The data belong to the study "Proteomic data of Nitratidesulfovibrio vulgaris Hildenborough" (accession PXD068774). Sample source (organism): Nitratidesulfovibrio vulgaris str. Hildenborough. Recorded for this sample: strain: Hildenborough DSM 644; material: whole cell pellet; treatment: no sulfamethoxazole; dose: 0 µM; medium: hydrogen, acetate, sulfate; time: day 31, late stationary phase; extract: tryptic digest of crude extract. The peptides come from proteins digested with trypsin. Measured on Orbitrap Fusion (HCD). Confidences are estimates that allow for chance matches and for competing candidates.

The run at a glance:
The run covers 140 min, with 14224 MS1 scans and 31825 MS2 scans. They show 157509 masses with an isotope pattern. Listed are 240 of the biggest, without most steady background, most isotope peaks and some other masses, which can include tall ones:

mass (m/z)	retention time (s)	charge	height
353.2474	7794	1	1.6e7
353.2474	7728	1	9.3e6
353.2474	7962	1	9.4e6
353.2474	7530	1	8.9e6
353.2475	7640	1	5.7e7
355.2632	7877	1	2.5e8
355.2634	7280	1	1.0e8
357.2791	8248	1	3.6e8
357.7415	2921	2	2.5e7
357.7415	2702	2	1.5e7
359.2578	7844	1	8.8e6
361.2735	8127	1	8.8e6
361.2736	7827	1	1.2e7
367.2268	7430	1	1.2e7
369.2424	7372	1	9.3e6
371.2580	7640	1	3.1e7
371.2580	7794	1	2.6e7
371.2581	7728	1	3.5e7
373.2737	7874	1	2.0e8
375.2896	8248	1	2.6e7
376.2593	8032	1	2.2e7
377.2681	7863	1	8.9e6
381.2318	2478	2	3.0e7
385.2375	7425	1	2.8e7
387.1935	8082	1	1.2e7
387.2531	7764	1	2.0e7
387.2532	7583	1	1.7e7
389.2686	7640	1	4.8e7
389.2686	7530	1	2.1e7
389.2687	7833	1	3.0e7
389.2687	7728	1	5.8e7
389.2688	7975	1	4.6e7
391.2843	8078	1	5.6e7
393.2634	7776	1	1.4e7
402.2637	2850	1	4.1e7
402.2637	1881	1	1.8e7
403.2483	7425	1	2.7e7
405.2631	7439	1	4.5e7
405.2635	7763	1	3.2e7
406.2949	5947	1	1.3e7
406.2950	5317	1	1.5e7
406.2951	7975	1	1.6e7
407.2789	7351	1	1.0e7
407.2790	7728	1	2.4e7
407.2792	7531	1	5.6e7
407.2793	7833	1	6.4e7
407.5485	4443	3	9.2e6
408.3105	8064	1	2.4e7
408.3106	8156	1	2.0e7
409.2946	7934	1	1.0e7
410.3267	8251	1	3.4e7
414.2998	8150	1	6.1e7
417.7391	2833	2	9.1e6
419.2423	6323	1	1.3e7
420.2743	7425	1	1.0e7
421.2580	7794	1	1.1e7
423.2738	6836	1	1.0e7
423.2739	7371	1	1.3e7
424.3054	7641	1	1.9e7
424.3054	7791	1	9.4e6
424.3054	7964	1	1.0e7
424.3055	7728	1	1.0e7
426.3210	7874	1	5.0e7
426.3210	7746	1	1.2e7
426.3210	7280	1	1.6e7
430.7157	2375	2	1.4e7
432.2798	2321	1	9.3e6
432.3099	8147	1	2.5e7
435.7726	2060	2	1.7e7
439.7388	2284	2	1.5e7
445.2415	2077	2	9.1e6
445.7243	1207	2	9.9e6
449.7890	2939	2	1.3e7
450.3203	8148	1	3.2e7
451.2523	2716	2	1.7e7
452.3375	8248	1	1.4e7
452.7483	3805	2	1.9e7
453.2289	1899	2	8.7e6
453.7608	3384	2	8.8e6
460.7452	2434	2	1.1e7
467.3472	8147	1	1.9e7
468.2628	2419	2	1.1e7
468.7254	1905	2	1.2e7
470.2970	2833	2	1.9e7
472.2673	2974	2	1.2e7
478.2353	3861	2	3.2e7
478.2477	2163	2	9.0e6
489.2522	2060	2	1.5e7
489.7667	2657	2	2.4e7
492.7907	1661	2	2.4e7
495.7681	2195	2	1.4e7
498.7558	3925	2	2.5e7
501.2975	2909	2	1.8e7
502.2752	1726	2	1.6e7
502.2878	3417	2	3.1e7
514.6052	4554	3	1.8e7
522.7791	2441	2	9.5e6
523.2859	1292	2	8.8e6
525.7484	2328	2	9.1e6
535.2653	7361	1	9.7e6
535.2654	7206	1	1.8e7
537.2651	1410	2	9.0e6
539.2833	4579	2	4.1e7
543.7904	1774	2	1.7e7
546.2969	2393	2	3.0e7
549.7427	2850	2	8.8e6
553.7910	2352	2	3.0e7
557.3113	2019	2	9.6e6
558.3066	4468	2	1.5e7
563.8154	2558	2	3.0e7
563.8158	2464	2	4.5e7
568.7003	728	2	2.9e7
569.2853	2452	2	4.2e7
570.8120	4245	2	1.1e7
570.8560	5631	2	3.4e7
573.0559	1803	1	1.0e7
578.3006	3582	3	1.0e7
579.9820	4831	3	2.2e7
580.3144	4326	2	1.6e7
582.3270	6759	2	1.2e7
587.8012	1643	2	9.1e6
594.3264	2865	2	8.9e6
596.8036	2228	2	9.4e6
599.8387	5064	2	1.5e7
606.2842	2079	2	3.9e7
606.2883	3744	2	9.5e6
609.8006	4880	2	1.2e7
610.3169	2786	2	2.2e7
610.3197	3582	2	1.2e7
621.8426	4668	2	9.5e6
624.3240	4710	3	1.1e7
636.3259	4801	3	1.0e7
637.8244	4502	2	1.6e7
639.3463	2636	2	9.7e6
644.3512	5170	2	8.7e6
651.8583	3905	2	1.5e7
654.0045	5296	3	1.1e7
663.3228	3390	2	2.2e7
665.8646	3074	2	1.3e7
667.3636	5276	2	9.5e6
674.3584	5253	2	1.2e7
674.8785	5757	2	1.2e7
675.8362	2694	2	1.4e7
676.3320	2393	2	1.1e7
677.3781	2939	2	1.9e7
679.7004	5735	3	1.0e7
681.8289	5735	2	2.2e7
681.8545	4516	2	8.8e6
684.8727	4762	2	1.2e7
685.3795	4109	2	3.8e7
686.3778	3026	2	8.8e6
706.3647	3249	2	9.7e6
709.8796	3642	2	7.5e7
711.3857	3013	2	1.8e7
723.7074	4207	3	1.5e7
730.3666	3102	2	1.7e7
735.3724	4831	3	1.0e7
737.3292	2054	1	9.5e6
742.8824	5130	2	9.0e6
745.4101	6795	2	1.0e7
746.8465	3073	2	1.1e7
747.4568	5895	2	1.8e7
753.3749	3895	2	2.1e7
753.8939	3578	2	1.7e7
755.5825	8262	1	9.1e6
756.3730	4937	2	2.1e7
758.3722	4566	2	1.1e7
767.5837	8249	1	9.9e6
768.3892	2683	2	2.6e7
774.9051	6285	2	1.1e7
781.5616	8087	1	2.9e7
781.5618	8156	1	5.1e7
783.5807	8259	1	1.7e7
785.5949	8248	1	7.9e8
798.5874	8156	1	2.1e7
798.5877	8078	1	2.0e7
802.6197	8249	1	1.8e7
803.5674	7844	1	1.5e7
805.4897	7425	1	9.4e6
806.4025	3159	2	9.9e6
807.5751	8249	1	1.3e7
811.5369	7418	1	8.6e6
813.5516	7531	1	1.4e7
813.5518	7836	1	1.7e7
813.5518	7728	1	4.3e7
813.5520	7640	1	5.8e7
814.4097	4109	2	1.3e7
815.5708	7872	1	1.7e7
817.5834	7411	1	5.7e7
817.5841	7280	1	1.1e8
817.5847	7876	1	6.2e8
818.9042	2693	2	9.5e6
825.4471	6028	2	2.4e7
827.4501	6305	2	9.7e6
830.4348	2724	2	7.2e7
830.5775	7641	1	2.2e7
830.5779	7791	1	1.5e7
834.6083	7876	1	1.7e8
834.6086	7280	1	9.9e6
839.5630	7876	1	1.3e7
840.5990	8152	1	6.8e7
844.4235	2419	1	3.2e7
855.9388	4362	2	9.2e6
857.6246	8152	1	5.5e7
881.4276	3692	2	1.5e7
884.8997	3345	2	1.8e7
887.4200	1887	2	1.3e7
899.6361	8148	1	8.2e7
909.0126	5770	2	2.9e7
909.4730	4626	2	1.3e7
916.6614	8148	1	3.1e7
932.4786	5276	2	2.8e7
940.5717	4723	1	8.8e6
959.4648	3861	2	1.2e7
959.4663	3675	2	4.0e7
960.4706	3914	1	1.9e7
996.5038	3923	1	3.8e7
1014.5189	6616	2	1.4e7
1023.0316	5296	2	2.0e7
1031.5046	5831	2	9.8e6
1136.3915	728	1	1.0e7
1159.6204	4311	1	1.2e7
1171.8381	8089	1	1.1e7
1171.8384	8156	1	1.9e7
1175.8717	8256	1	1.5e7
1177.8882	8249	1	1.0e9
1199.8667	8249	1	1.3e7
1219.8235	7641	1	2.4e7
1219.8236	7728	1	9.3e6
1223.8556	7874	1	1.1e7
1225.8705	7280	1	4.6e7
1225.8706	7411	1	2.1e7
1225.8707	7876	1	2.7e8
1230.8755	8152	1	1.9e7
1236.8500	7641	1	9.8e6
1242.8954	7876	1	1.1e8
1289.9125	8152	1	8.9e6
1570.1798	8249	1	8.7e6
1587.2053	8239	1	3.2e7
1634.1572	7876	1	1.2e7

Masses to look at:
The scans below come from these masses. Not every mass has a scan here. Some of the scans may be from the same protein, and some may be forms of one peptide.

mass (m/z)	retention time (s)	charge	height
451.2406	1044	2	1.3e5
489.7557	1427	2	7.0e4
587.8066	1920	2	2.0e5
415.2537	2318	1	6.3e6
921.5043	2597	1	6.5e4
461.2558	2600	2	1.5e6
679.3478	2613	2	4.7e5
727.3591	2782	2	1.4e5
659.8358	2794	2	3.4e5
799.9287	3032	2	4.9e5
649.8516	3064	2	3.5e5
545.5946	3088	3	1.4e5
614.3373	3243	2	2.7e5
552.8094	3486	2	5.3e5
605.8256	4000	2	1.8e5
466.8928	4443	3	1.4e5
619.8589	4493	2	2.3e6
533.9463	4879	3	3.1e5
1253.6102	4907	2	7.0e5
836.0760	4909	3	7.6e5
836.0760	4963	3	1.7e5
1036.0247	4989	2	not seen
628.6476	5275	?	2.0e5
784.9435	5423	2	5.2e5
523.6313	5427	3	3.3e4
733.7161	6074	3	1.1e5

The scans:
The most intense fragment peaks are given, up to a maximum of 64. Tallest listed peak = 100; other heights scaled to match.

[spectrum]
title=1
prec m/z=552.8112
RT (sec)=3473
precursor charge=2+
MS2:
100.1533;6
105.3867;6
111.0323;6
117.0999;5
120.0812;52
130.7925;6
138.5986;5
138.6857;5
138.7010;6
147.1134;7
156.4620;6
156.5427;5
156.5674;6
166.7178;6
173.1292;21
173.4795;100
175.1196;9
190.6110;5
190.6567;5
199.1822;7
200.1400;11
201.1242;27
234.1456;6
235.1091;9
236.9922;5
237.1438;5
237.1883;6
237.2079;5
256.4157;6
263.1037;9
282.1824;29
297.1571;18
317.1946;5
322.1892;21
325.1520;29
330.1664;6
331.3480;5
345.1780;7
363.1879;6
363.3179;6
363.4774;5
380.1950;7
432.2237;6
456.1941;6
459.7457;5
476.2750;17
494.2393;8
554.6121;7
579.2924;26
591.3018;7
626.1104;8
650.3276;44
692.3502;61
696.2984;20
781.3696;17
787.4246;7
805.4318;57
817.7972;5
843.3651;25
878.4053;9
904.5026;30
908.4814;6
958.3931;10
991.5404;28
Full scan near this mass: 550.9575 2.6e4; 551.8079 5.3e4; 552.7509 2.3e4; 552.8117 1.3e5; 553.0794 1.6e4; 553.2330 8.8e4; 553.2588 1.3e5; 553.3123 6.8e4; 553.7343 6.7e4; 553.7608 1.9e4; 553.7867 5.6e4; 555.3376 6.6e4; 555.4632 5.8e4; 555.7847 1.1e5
Best candidate: LSVLTDLESK
Match probability: 0.99
Could also be: none in contention
Source protein: Selenocysteine-specific elongation factor (selB, Q72ER9)
Peak assignments: 147.1134 y(1); 173.1292 a(2); 201.1242 b(2); 234.1456 y(2); 282.1824 b(3)-H2O; 330.1664 internal-LTD; 345.1780 y(3)-H2O; 363.1879 y(3); 476.2750 y(4); 591.3018 y(5); 692.3502 y(6); 787.4246 y(7)-H2O; 805.4318 y(7); 904.5026 y(8); 991.5404 y(9)

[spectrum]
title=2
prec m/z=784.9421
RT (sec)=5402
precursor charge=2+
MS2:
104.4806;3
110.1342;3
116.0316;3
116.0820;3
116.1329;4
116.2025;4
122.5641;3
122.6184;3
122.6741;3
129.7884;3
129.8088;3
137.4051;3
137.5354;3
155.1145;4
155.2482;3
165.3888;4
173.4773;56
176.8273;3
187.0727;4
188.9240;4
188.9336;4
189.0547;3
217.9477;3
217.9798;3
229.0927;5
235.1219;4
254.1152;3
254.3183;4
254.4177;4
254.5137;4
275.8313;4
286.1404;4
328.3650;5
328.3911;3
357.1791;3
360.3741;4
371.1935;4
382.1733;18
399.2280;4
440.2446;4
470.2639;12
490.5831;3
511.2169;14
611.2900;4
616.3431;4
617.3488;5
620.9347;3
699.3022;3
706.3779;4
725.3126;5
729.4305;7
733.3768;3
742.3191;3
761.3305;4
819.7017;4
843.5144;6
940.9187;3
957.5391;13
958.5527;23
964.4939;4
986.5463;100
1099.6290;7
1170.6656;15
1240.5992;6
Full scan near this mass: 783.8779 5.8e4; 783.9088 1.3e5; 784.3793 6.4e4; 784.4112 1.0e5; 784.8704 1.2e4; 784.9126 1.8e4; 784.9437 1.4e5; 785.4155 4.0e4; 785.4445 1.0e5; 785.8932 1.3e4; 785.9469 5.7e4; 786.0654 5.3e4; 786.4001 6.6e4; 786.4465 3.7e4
Best candidate: GEVLALPGTLFPAQR
Match probability: 0.90
Could also be: none in contention
Source protein: Selenocysteine-specific elongation factor (selB, Q72ER9)
Peak assignments: 187.0727 b(2); 286.1404 b(3); 399.2280 b(4); 470.2639 b(5); 986.5463 y(9); 1099.6290 y(10); 1170.6656 y(11)

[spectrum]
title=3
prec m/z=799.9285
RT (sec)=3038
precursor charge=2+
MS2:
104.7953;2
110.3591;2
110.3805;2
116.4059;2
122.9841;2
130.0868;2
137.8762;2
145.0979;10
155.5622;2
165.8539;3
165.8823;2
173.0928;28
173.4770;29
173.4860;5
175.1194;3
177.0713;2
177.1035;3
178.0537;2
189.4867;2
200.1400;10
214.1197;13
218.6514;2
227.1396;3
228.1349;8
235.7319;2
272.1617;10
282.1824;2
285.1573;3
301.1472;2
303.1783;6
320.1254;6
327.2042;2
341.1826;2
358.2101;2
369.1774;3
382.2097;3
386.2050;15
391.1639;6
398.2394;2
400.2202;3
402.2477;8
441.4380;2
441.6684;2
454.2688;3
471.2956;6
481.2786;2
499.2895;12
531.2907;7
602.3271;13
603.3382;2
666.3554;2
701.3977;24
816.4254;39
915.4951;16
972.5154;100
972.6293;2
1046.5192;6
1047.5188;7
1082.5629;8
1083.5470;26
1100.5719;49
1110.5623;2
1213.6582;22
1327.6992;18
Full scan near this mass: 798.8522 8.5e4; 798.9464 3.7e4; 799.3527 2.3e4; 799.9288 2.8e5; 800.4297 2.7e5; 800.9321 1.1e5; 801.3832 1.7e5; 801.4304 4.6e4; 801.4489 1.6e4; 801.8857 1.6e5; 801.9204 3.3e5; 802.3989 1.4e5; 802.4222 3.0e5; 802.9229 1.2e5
Best candidate: TAVNLQGVDVAEVQR
Match probability: 0.99
Could also be: none in contention
Source protein: Selenocysteine-specific elongation factor (selB, Q72ER9)
Peak assignments: 145.0979 a(2); 173.0928 b(2); 175.1194 y(1); 200.1400 internal-NL-CO; 214.1197 internal-VN; 228.1349 internal-NL; 272.1617 b(3); 285.1573 internal-AVN; 303.1783 y(2); 327.2042 internal-VNL; 358.2101 a(4); 369.1774 b(4)-NH3; 386.2050 b(4); 398.2394 internal-AVNL; 402.2477 y(3); 471.2956 a(5); 481.2786 b(5)-H2O; 499.2895 b(5); 531.2907 y(4); 602.3271 y(5); 666.3554 b(7)-H2O; 701.3977 y(6); 816.4254 y(7); 915.4951 y(8); 972.5154 y(9); 1082.5629 y(10)-H2O; 1083.5470 y(10)-NH3; 1100.5719 y(10); 1213.6582 y(11); 1327.6992 y(12)

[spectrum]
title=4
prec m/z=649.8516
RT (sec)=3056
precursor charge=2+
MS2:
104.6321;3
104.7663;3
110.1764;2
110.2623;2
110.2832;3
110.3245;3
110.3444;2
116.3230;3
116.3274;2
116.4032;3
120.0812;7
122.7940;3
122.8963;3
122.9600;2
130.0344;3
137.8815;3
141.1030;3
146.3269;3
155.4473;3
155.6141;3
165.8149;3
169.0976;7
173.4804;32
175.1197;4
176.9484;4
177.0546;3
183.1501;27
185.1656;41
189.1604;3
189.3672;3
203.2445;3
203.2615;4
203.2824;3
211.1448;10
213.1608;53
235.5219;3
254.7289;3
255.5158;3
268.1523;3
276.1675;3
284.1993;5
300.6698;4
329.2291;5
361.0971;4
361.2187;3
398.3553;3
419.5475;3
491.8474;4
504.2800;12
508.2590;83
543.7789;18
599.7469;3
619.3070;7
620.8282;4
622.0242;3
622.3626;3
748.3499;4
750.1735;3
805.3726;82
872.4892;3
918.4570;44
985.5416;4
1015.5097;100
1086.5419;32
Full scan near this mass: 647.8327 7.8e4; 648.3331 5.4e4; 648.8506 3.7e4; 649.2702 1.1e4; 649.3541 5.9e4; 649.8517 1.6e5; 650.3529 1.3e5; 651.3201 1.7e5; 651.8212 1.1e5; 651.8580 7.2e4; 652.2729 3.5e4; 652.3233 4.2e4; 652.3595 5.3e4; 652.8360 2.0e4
Best candidate: VLAPLGEDESIR
Match probability: 0.99
Could also be: none in contention
Source protein: Nitroreductase family protein (DVU_1617, Q72BL8)
Peak assignments: 141.1030 internal-AP-CO; 169.0976 internal-AP; 175.1197 y(1); 183.1501 internal-PL-CO; 185.1656 a(2); 211.1448 internal-PL; 213.1608 b(2); 284.1993 b(3); 504.2800 y(4); 508.2590 y(9)^2+; 543.7789 y(10)^2+; 619.3070 y(5); 748.3499 y(6); 805.3726 y(7); 918.4570 y(8); 1015.5097 y(9); 1086.5419 y(10)

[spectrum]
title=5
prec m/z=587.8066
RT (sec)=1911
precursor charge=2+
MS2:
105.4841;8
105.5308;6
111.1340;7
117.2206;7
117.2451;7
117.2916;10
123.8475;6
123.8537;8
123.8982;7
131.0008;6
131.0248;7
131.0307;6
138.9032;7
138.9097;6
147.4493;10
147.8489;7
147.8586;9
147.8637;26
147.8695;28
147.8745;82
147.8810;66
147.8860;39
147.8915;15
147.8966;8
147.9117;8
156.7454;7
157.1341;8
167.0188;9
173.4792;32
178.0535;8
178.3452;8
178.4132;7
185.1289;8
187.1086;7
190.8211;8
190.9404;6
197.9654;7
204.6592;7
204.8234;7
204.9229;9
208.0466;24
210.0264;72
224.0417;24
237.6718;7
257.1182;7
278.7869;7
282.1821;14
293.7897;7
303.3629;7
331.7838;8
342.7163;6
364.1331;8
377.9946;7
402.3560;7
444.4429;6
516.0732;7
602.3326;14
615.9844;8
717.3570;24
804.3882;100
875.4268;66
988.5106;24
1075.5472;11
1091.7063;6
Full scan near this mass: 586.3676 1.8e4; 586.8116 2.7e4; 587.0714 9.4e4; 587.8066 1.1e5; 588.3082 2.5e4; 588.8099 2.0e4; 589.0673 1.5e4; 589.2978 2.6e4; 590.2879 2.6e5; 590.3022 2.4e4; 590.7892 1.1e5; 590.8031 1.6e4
Best candidate: VSLASDQEGLR
Match probability: 0.99
Could also be: none in contention
Source protein: Selenocysteine-specific elongation factor (selB, Q72ER9)
Peak assignments: 187.1086 b(2); 282.1821 b(3)-H2O; 602.3326 y(5); 717.3570 y(6); 804.3882 y(7); 875.4268 y(8); 988.5106 y(9); 1075.5472 y(10)

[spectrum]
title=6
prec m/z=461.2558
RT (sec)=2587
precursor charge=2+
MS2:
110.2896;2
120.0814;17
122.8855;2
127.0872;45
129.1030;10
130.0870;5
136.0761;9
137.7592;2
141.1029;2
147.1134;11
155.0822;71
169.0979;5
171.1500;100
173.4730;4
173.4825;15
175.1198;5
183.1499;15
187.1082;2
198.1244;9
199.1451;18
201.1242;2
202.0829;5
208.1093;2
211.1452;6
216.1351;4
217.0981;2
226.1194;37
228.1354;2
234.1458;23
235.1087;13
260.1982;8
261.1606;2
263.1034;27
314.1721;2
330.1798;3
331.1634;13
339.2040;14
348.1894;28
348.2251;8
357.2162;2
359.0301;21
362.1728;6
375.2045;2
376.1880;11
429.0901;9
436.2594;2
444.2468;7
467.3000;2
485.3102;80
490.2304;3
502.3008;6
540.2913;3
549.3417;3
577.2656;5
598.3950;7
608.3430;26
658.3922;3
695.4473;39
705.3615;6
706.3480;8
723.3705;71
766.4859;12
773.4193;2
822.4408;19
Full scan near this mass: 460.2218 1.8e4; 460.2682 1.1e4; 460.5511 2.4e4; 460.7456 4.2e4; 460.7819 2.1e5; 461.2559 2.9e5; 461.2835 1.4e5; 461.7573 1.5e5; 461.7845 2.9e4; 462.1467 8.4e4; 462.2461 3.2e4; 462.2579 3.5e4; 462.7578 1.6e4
Best candidate: VVDFLNSK
Match probability: 0.99
Could also be: none in contention
Source protein: Protein DsvD (dsvD, Q46582)
Peak assignments: 120.0814 Imm-F; 129.1030 y(1)-H2O; 130.0870 y(1)-NH3; 147.1134 y(1); 171.1500 a(2); 199.1451 b(2); 216.1351 y(2)-H2O; 234.1458 y(2); 314.1721 b(3); 330.1798 y(3)-H2O; 331.1634 y(3)-NH3; 348.1894 y(3); 362.1728 internal-VDF; 375.2045 internal-FLN; 376.1880 internal-DFL; 444.2468 y(4)-NH3; 490.2304 internal-DFLN; 608.3430 y(5); 705.3615 y(6)-H2O; 706.3480 y(6)-NH3; 723.3705 y(6); 822.4408 y(7)
Apparently also in the isolation window: GPAPLPQLK, 2+, precursor 460.78. Ions: 155.0822 b(2); 226.1194 b(3); 260.1982 y(2); 436.2594 b(5); 485.3102 y(4); 598.3950 y(5); 695.4473 y(6); 766.4859 y(7)

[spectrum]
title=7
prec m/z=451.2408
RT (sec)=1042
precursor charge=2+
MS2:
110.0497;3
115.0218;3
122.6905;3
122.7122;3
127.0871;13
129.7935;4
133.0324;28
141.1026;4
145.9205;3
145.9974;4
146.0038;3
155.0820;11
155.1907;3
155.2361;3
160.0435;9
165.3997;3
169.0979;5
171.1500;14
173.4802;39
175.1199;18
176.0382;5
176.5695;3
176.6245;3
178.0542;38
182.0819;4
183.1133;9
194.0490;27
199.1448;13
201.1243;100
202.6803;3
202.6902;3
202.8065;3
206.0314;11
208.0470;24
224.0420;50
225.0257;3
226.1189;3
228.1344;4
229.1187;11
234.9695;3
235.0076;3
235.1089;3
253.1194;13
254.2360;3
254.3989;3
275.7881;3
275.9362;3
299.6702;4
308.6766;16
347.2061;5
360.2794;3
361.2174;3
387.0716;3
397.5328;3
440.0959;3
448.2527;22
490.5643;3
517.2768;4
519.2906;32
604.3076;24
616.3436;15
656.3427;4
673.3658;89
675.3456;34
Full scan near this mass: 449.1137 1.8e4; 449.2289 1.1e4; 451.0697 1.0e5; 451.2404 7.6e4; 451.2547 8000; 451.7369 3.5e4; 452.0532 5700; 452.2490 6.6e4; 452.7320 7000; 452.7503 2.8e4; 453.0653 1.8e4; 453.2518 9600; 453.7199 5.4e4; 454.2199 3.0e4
Best candidate: DIGPATATR
Match probability: 0.99
Could also be: none in contention
Source protein: Phosphoglycerate kinase (pgk, P62412)
Peak assignments: 175.1199 y(1); 201.1243 a(2); 226.1189 internal-GPA; 229.1187 b(2); 299.6702 y(6)-H2O^2+; 308.6766 y(6)^2+; 347.2061 y(3); 448.2527 y(4); 519.2906 y(5); 616.3436 y(6); 656.3427 y(7)-NH3; 673.3658 y(7)

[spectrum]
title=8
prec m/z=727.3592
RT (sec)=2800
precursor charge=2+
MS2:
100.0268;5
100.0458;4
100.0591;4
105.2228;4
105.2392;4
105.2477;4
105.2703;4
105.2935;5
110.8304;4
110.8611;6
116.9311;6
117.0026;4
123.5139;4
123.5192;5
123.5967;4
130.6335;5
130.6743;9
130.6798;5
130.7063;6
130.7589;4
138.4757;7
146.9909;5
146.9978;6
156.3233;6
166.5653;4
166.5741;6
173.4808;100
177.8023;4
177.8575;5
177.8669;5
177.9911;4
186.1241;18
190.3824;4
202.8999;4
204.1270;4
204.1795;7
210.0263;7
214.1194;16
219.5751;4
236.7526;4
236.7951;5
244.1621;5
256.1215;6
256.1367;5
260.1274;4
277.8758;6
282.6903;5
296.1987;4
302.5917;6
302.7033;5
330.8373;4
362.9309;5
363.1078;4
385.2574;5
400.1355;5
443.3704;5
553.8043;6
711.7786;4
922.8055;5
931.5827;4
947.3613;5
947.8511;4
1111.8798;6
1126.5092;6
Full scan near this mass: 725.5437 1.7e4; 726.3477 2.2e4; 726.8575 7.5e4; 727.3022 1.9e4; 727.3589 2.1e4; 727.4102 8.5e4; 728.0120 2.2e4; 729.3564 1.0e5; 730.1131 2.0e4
Best candidate: MNNIHPVC[Carbamidomethyl]LMPK
Match probability: 0.25
Could also be: something unlisted - 0.75
Source protein: Response regulator (DVU_2121, Q72A76), if the peptide is right
Peak assignments: 244.1621 y(2)

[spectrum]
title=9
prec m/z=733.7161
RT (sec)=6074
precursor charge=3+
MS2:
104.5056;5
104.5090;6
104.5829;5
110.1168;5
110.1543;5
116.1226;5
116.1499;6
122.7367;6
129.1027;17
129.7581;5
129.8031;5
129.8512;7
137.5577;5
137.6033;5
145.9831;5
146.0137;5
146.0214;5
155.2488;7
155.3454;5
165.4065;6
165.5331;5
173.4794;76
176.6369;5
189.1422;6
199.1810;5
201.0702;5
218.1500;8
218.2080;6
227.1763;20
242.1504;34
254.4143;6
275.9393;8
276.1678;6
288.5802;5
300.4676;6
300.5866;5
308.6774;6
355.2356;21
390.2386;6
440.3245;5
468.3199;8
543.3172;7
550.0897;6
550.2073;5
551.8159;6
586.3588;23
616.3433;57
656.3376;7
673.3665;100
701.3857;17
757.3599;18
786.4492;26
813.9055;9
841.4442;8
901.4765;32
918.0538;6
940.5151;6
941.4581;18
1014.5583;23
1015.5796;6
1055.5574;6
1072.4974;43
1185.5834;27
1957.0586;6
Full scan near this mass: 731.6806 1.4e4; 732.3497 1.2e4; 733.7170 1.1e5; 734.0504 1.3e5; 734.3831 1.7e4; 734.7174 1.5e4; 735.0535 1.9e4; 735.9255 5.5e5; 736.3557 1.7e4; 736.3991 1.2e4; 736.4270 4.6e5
Compared with scan 7, this peptide measures about 1297.66 Da heavier. The peaks in common include that scan's y(6), y(6)^2+ and y(7).
Best candidate: KVSEVGPDEMILDIGPATATR
Match probability: 0.90
Could also be: none in contention
Source protein: Phosphoglycerate kinase (pgk, P62412)
Peak assignments: 199.1810 internal-IL-CO; 227.1763 internal-IL; 276.1678 y(2); 308.6774 y(6)^2+; 543.3172 b(5); 616.3433 y(6); 656.3376 y(7)-NH3; 673.3665 y(7); 786.4492 y(8); 901.4765 y(9); 941.4581 b(9); 1014.5583 y(10); 1072.4974 b(10); 1185.5834 b(11)

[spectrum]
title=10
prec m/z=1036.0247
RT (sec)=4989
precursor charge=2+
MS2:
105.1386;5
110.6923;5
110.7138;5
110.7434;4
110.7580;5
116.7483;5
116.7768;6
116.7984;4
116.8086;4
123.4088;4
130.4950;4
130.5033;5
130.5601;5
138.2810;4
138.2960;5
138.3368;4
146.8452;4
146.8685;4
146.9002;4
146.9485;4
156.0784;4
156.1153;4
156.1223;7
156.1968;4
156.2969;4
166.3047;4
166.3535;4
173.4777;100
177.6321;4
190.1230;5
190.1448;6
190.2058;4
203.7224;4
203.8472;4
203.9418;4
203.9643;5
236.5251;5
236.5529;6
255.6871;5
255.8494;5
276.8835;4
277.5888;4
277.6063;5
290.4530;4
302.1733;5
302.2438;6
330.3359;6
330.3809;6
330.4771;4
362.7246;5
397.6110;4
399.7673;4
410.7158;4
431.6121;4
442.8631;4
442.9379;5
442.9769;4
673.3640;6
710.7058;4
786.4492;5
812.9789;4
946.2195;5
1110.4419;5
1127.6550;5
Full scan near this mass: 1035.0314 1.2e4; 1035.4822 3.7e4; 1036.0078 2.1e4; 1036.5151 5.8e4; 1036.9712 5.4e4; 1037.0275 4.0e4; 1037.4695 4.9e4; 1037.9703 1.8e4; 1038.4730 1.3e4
Best candidate: VSEVGPDEMILDIGPATATR
Match probability: 0.60
Could also be: something unlisted - 0.40
Source protein: Phosphoglycerate kinase (pgk, P62412), if the peptide is right
Peak assignments: 673.3640 y(7); 786.4492 y(8); 1127.6550 y(11)

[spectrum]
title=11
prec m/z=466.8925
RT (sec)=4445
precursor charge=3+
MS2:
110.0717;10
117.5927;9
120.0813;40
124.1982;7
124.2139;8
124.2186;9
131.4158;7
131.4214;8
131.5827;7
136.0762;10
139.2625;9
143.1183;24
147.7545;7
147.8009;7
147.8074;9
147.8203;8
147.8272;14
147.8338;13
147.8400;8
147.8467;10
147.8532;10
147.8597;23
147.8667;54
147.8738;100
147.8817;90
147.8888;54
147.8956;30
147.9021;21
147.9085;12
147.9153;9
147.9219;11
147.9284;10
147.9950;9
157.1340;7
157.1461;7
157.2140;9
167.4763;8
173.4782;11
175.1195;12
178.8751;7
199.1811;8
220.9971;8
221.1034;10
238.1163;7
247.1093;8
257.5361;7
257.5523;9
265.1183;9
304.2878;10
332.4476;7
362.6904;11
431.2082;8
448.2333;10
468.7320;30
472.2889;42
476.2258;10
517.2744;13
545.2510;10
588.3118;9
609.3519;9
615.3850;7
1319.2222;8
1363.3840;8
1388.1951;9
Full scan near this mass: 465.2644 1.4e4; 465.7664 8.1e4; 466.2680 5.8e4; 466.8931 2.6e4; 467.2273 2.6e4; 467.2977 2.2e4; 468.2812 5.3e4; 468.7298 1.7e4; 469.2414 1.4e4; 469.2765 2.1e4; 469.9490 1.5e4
Best candidate: EYGIPDDHPSLR
Match probability: 0.80
Could also be: something unlisted - 0.20
Source protein: DUF302 domain-containing protein (DVU_0276, Q72FD8), if the peptide is right
Peak assignments: 110.0717 Imm-H; 136.0762 Imm-Y; 175.1195 y(1); 265.1183 a(2); 362.6904 y(6)^2+; 468.7320 y(8)^2+; 472.2889 y(4); 609.3519 y(5)

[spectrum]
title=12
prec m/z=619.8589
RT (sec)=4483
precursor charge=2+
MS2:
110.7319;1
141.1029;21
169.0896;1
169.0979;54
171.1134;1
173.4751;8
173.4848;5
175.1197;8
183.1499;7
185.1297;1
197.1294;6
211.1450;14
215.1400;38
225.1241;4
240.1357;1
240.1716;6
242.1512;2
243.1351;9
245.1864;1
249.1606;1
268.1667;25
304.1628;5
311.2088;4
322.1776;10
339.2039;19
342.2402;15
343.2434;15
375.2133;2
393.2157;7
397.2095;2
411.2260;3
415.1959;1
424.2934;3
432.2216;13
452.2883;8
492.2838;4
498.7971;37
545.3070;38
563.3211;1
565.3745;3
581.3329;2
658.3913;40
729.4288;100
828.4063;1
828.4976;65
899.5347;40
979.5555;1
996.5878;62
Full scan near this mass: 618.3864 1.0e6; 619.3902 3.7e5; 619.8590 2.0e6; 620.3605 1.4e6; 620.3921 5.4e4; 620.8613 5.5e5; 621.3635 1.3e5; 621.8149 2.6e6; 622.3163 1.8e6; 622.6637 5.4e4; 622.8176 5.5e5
Best candidate: ELPAVAILQER
Match probability: 0.99
Could also be: none in contention
Source protein: Phosphoglycerate kinase (pgk, P62412)
Peak assignments: 141.1029 internal-PA-CO; 169.0979 internal-PA; 171.1134 internal-AV; 175.1197 y(1); 183.1499 internal-LP-CO; 185.1297 internal-AI; 211.1450 internal-LP; 215.1400 a(2); 225.1241 b(2)-H2O; 242.1512 internal-LQ; 243.1351 b(2); 268.1667 internal-PAV; 304.1628 y(2); 322.1776 b(3)-H2O; 339.2039 internal-PAVA; 393.2157 b(4)-H2O; 411.2260 b(4); 415.1959 y(3)-NH3; 432.2216 y(3); 452.2883 internal-PAVAI; 492.2838 b(5)-H2O; 498.7971 y(9)^2+; 545.3070 y(4); 563.3211 b(6)-H2O; 565.3745 internal-PAVAIL; 581.3329 b(6); 658.3913 y(5); 729.4288 y(6); 828.4976 y(7); 899.5347 y(8); 979.5555 y(9)-NH3; 996.5878 y(9)

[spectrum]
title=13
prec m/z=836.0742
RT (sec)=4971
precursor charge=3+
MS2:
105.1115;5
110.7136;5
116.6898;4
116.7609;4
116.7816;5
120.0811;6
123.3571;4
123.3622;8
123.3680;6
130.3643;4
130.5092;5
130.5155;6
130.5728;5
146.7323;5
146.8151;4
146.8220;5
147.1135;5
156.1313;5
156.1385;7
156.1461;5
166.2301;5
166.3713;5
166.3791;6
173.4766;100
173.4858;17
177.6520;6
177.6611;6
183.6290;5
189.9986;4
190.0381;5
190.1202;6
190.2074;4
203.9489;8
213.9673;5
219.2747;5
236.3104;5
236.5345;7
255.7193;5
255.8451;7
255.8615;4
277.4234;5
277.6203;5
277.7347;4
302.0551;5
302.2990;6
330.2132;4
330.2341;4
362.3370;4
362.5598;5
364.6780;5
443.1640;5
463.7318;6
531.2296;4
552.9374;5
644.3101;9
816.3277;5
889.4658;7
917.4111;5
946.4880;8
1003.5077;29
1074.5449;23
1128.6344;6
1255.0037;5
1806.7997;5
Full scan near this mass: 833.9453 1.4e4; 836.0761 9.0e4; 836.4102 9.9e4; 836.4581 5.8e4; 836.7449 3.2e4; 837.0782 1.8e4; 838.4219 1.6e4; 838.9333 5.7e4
Best candidate: ALC[Carbamidomethyl]EAVADSPAFSIAGGGDTVAAVEK
Match probability: 0.90
Could also be: none in contention
Source protein: Phosphoglycerate kinase (pgk, P62412)
Peak assignments: 120.0811 Imm-F; 147.1135 y(1); 644.3101 b(6); 889.4658 y(9); 917.4111 b(9); 946.4880 y(10); 1003.5077 y(11); 1074.5449 y(12)

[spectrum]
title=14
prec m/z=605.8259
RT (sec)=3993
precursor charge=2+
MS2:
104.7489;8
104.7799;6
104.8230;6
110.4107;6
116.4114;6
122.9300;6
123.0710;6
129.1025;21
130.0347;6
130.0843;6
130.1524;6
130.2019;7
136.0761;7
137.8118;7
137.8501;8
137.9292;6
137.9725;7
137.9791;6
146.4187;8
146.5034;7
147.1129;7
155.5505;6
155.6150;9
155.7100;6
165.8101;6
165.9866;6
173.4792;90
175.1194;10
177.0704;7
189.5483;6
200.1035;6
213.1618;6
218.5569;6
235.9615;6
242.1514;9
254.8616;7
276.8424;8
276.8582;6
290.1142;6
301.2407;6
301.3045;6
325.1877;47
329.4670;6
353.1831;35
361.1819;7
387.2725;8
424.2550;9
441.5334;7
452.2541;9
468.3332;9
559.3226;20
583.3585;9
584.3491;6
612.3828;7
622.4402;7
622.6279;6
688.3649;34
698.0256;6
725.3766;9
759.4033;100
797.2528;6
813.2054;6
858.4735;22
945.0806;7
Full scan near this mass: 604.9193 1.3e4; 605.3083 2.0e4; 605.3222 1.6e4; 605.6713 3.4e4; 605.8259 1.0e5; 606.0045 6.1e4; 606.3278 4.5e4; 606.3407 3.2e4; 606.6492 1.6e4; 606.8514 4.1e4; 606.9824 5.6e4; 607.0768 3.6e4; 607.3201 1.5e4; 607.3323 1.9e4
Best candidate: [Gln->pyro-Glu]-QGALVAEGDVLR
Match probability: 0.99
Could also be: none in contention
Source protein: Selenocysteine-specific elongation factor (selB, Q72ER9)
Peak assignments: 175.1194 y(1); 242.1514 internal-GAL; 325.1877 a(4); 353.1831 b(4); 387.2725 y(3); 424.2550 a(5); 452.2541 b(5); 559.3226 y(5); 688.3649 y(6); 759.4033 y(7); 858.4735 y(8)

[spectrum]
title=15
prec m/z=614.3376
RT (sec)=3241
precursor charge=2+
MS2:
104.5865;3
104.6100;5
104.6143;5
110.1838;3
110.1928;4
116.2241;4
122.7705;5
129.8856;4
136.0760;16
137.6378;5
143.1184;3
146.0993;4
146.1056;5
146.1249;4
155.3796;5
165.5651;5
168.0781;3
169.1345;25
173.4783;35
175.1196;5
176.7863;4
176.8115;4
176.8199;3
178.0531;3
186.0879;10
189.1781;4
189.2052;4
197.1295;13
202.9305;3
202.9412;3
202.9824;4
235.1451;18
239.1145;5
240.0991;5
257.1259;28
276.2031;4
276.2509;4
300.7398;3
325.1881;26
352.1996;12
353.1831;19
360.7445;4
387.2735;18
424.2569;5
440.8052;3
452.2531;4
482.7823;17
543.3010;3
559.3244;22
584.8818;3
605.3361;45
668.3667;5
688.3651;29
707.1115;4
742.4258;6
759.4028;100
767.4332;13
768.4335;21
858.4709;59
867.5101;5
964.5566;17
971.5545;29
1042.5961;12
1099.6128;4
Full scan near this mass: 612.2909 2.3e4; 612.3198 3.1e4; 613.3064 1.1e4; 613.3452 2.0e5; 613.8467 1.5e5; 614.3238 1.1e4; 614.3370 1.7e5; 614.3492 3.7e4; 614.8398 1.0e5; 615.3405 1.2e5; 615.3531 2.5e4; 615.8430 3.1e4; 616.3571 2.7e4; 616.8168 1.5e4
Relative to scan 14, the neutral mass is about 17.02 Da heavier. Shared peaks include scan 14's y(1), y(3), y(5), y(6), y(7) and y(8).
Best candidate: QGALVAEGDVLR
Match probability: 0.99
Could also be: none in contention
Source protein: Selenocysteine-specific elongation factor (selB, Q72ER9)
Peak assignments: 168.0781 b(2)-H2O; 175.1196 y(1); 186.0879 b(2); 239.1145 b(3)-H2O; 240.0991 b(3)-NH3; 257.1259 b(3); 352.1996 b(4)-H2O; 353.1831 b(4)-NH3; 387.2735 y(3); 452.2531 b(5)-NH3; 559.3244 y(5); 605.3361 p-H2O^2+; 688.3651 y(6); 759.4028 y(7); 858.4709 y(8); 971.5545 y(9); 1042.5961 y(10); 1099.6128 y(11)

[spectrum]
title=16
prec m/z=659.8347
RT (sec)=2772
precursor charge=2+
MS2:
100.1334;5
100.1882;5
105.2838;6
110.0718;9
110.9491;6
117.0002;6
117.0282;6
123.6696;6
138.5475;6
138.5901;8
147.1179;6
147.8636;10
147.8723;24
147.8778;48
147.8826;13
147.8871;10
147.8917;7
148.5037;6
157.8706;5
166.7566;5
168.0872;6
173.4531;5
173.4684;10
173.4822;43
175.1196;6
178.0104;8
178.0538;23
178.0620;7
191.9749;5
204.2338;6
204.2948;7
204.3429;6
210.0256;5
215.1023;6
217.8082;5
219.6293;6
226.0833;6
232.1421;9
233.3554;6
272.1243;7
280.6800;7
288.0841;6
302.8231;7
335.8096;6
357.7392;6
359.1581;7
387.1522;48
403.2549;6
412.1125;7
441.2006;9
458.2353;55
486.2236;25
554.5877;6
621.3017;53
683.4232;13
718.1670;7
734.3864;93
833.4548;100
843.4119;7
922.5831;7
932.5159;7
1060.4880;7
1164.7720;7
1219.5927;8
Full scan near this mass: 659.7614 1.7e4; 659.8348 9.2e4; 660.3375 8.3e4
Best candidate: VGDDVVLYPEGR
Match probability: 0.99
Could also be: none in contention
Source protein: Selenocysteine-specific elongation factor (selB, Q72ER9)
Peak assignments: 175.1196 y(1); 215.1023 internal-DV; 232.1421 y(2); 272.1243 b(3); 288.0841 internal-GDD; 359.1581 a(4); 387.1522 b(4); 458.2353 y(4); 486.2236 b(5); 621.3017 y(5); 734.3864 y(6); 833.4548 y(7); 932.5159 y(8); 1219.5927 y(11)

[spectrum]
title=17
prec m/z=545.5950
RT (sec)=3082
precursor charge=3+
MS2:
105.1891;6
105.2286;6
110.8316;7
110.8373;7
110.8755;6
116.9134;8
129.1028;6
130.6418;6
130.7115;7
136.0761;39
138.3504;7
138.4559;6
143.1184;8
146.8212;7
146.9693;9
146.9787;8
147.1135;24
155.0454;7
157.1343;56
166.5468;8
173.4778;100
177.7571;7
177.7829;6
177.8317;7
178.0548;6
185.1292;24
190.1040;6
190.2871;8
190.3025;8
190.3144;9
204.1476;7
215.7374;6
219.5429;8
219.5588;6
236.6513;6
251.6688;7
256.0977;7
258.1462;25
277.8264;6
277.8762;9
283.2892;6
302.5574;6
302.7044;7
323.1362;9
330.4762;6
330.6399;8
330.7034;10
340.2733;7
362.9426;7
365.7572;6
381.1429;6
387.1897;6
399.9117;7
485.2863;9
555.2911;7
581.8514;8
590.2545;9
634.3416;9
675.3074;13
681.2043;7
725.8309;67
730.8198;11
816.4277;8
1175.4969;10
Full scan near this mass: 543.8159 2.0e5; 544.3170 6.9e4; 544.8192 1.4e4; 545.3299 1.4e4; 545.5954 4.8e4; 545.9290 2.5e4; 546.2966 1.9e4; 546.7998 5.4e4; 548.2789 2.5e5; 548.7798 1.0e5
Best candidate: ALTGIDC[Carbamidomethyl]DRLDEEK
Match probability: 0.90
Could also be: none in contention
Source protein: Selenocysteine-specific elongation factor (selB, Q72ER9)
Peak assignments: 129.1028 y(1)-H2O; 147.1135 y(1); 157.1343 a(2); 185.1292 b(2); 258.1462 y(2)-H2O; 387.1897 y(3)-H2O; 590.2545 y(9)^2+; 675.3074 y(11)^2+; 725.8309 y(12)^2+

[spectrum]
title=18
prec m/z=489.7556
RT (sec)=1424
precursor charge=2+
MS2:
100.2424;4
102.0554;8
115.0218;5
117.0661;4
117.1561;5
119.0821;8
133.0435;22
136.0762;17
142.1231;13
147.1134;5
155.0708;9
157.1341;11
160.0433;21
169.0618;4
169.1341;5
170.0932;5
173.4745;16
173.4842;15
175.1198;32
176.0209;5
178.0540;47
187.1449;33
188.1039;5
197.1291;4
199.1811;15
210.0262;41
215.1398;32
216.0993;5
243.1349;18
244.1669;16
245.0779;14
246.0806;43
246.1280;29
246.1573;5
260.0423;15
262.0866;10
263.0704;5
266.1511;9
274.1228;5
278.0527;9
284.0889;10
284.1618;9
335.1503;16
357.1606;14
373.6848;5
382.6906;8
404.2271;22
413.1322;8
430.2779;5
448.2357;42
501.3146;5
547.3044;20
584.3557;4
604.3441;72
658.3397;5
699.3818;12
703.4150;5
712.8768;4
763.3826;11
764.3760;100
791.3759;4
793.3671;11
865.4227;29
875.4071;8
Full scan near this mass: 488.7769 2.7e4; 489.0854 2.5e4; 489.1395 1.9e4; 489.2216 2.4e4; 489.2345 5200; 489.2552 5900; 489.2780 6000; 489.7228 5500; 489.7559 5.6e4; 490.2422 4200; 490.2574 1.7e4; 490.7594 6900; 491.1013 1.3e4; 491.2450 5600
Best candidate: LTC[Carbamidomethyl]LSSAAR
Match probability: 0.99
Could also be: none in contention
Source protein: Selenocysteine-specific elongation factor (selB, Q72ER9)
Peak assignments: 133.0435 Imm-C(cam); 175.1198 y(1); 187.1449 a(2); 197.1291 b(2)-H2O; 215.1398 b(2); 246.1573 y(2); 357.1606 b(3)-H2O; 373.6848 y(7)-H2O^2+; 382.6906 y(7)^2+; 404.2271 y(4); 604.3441 y(6); 764.3760 y(7); 865.4227 y(8)

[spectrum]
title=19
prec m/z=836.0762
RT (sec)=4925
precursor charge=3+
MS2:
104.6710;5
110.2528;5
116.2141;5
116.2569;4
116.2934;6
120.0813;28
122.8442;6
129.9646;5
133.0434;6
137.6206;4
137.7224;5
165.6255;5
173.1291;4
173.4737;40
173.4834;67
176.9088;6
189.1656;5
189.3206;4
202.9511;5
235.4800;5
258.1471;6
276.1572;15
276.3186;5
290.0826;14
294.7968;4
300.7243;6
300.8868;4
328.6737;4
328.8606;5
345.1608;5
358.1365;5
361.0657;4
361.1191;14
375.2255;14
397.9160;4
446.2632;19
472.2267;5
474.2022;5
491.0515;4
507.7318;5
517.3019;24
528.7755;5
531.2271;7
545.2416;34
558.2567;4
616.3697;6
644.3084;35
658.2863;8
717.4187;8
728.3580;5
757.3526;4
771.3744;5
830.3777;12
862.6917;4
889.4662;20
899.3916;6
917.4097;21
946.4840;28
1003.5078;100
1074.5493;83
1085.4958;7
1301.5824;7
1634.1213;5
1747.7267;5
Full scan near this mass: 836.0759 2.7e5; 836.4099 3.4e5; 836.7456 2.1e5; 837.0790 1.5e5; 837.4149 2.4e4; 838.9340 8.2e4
Same precursor as scan 13. The peaks in common include scan 13's b(6), b(9), y(9), y(10), y(11) and y(12).
Best candidate: ALC[Carbamidomethyl]EAVADSPAFSIAGGGDTVAAVEK
Match probability: 0.99
Could also be: none in contention
Source protein: Phosphoglycerate kinase (pgk, P62412)
Peak assignments: 120.0813 Imm-F; 133.0434 Imm-C(cam); 258.1471 y(2)-H2O; 276.1572 y(2); 290.0826 internal-C[Carbamidomethyl]E; 345.1608 b(3); 361.1191 internal-C[Carbamidomethyl]EA; 375.2255 y(3); 446.2632 y(4); 474.2022 b(4); 517.3019 y(5); 528.7755 y(12)-H2O^2+; 545.2416 b(5); 616.3697 y(6); 644.3084 b(6); 717.4187 y(7); 830.3777 b(8); 889.4662 y(9); 899.3916 b(9)-H2O; 917.4097 b(9); 946.4840 y(10); 1003.5078 y(11); 1074.5493 y(12); 1085.4958 b(11); 1301.5824 b(13)-H2O

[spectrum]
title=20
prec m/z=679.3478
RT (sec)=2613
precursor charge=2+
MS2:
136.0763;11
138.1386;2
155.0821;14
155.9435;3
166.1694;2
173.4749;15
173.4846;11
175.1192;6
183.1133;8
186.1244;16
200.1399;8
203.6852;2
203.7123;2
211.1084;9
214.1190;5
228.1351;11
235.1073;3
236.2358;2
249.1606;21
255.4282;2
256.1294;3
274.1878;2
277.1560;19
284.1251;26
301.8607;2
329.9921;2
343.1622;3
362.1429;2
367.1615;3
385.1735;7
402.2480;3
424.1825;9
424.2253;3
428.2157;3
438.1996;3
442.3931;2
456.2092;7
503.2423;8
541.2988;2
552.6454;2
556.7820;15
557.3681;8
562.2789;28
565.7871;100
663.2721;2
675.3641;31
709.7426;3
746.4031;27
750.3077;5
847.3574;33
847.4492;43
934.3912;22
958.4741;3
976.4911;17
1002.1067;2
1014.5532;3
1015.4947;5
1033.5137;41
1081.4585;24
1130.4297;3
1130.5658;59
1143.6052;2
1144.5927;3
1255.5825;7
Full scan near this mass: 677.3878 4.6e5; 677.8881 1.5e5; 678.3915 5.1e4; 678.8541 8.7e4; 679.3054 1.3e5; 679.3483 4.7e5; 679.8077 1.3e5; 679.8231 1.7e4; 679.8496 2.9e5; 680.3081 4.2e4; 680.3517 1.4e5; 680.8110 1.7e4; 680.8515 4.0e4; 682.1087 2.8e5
Best candidate: LNPGETALC[Carbamidomethyl]QVR
Match probability: 0.99
Could also be: none in contention
Source protein: Selenocysteine-specific elongation factor (selB, Q72ER9)
Peak assignments: 155.0821 internal-PG; 175.1192 y(1); 200.1399 a(2); 211.1084 b(2)-NH3; 228.1351 b(2); 274.1878 y(2); 284.1251 internal-PGE; 385.1735 internal-PGET; 402.2480 y(3); 424.2253 y(7)^2+; 456.2092 internal-PGETA; 556.7820 y(10)-H2O^2+; 562.2789 y(4); 565.7871 y(10)^2+; 675.3641 y(5); 746.4031 y(6); 847.4492 y(7); 958.4741 y(8)-H2O; 976.4911 y(8); 1015.4947 y(9)-H2O; 1033.5137 y(9); 1130.5658 y(10)

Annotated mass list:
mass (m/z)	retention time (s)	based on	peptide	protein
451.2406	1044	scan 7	DIGPATATR	pgk
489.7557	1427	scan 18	LTC[Carbamidomethyl]LSSAAR	selB
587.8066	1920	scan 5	VSLASDQEGLR	selB
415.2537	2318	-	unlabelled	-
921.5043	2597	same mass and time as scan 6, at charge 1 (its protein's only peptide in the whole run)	VVDFLNSK	dsvD (rests on one peptide)
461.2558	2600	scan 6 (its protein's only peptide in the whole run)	VVDFLNSK	dsvD (rests on one peptide)
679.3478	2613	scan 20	LNPGETALC[Carbamidomethyl]QVR	selB
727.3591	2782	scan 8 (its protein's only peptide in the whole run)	MNNIHPVC[Carbamidomethyl]LMPK (only a guess)	Response regulator (Q72A76), if the peptide is right (rests on one peptide)
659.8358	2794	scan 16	VGDDVVLYPEGR	selB
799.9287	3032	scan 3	TAVNLQGVDVAEVQR	selB
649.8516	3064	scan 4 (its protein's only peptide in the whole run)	VLAPLGEDESIR	Nitroreductase family protein (Q72BL8) (rests on one peptide)
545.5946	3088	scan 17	ALTGIDC[Carbamidomethyl]DRLDEEK	selB
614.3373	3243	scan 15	QGALVAEGDVLR	selB
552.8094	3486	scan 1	LSVLTDLESK	selB
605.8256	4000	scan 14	[Gln->pyro-Glu]-QGALVAEGDVLR	selB
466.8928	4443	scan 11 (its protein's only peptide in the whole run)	EYGIPDDHPSLR (uncertain)	DUF302 domain-containing protein (Q72FD8), if the peptide is right (rests on one peptide)
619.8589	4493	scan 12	ELPAVAILQER	pgk
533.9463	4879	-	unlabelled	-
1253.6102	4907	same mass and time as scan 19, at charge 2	ALC[Carbamidomethyl]EAVADSPAFSIAGGGDTVAAVEK	pgk
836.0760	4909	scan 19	ALC[Carbamidomethyl]EAVADSPAFSIAGGGDTVAAVEK	pgk
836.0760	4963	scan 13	ALC[Carbamidomethyl]EAVADSPAFSIAGGGDTVAAVEK	pgk
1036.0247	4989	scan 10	VSEVGPDEMILDIGPATATR (uncertain)	pgk, if the peptide is right
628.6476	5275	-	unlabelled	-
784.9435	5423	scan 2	GEVLALPGTLFPAQR	selB
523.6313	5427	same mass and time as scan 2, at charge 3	GEVLALPGTLFPAQR	selB
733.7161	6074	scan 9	KVSEVGPDEMILDIGPATATR	pgk

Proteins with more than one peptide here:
- Scans 1, 2, 3, 5, 14, 15, 16, 17, 18 and 20: 9 peptides of Selenocysteine-specific elongation factor (selB, Q72ER9). These scans cover residues 21-34, 207-218, 241-270, 275-283, 312-323, 403-412, 495-506 and 512-522 of its 642 residues.
- Scans 7, 9, 12, 13 and 19: 4 peptides of Phosphoglycerate kinase (pgk, P62412). These scans cover residues 278-298, 329-354 and 379-389 of its 393 residues. Scan 10 may belong here too.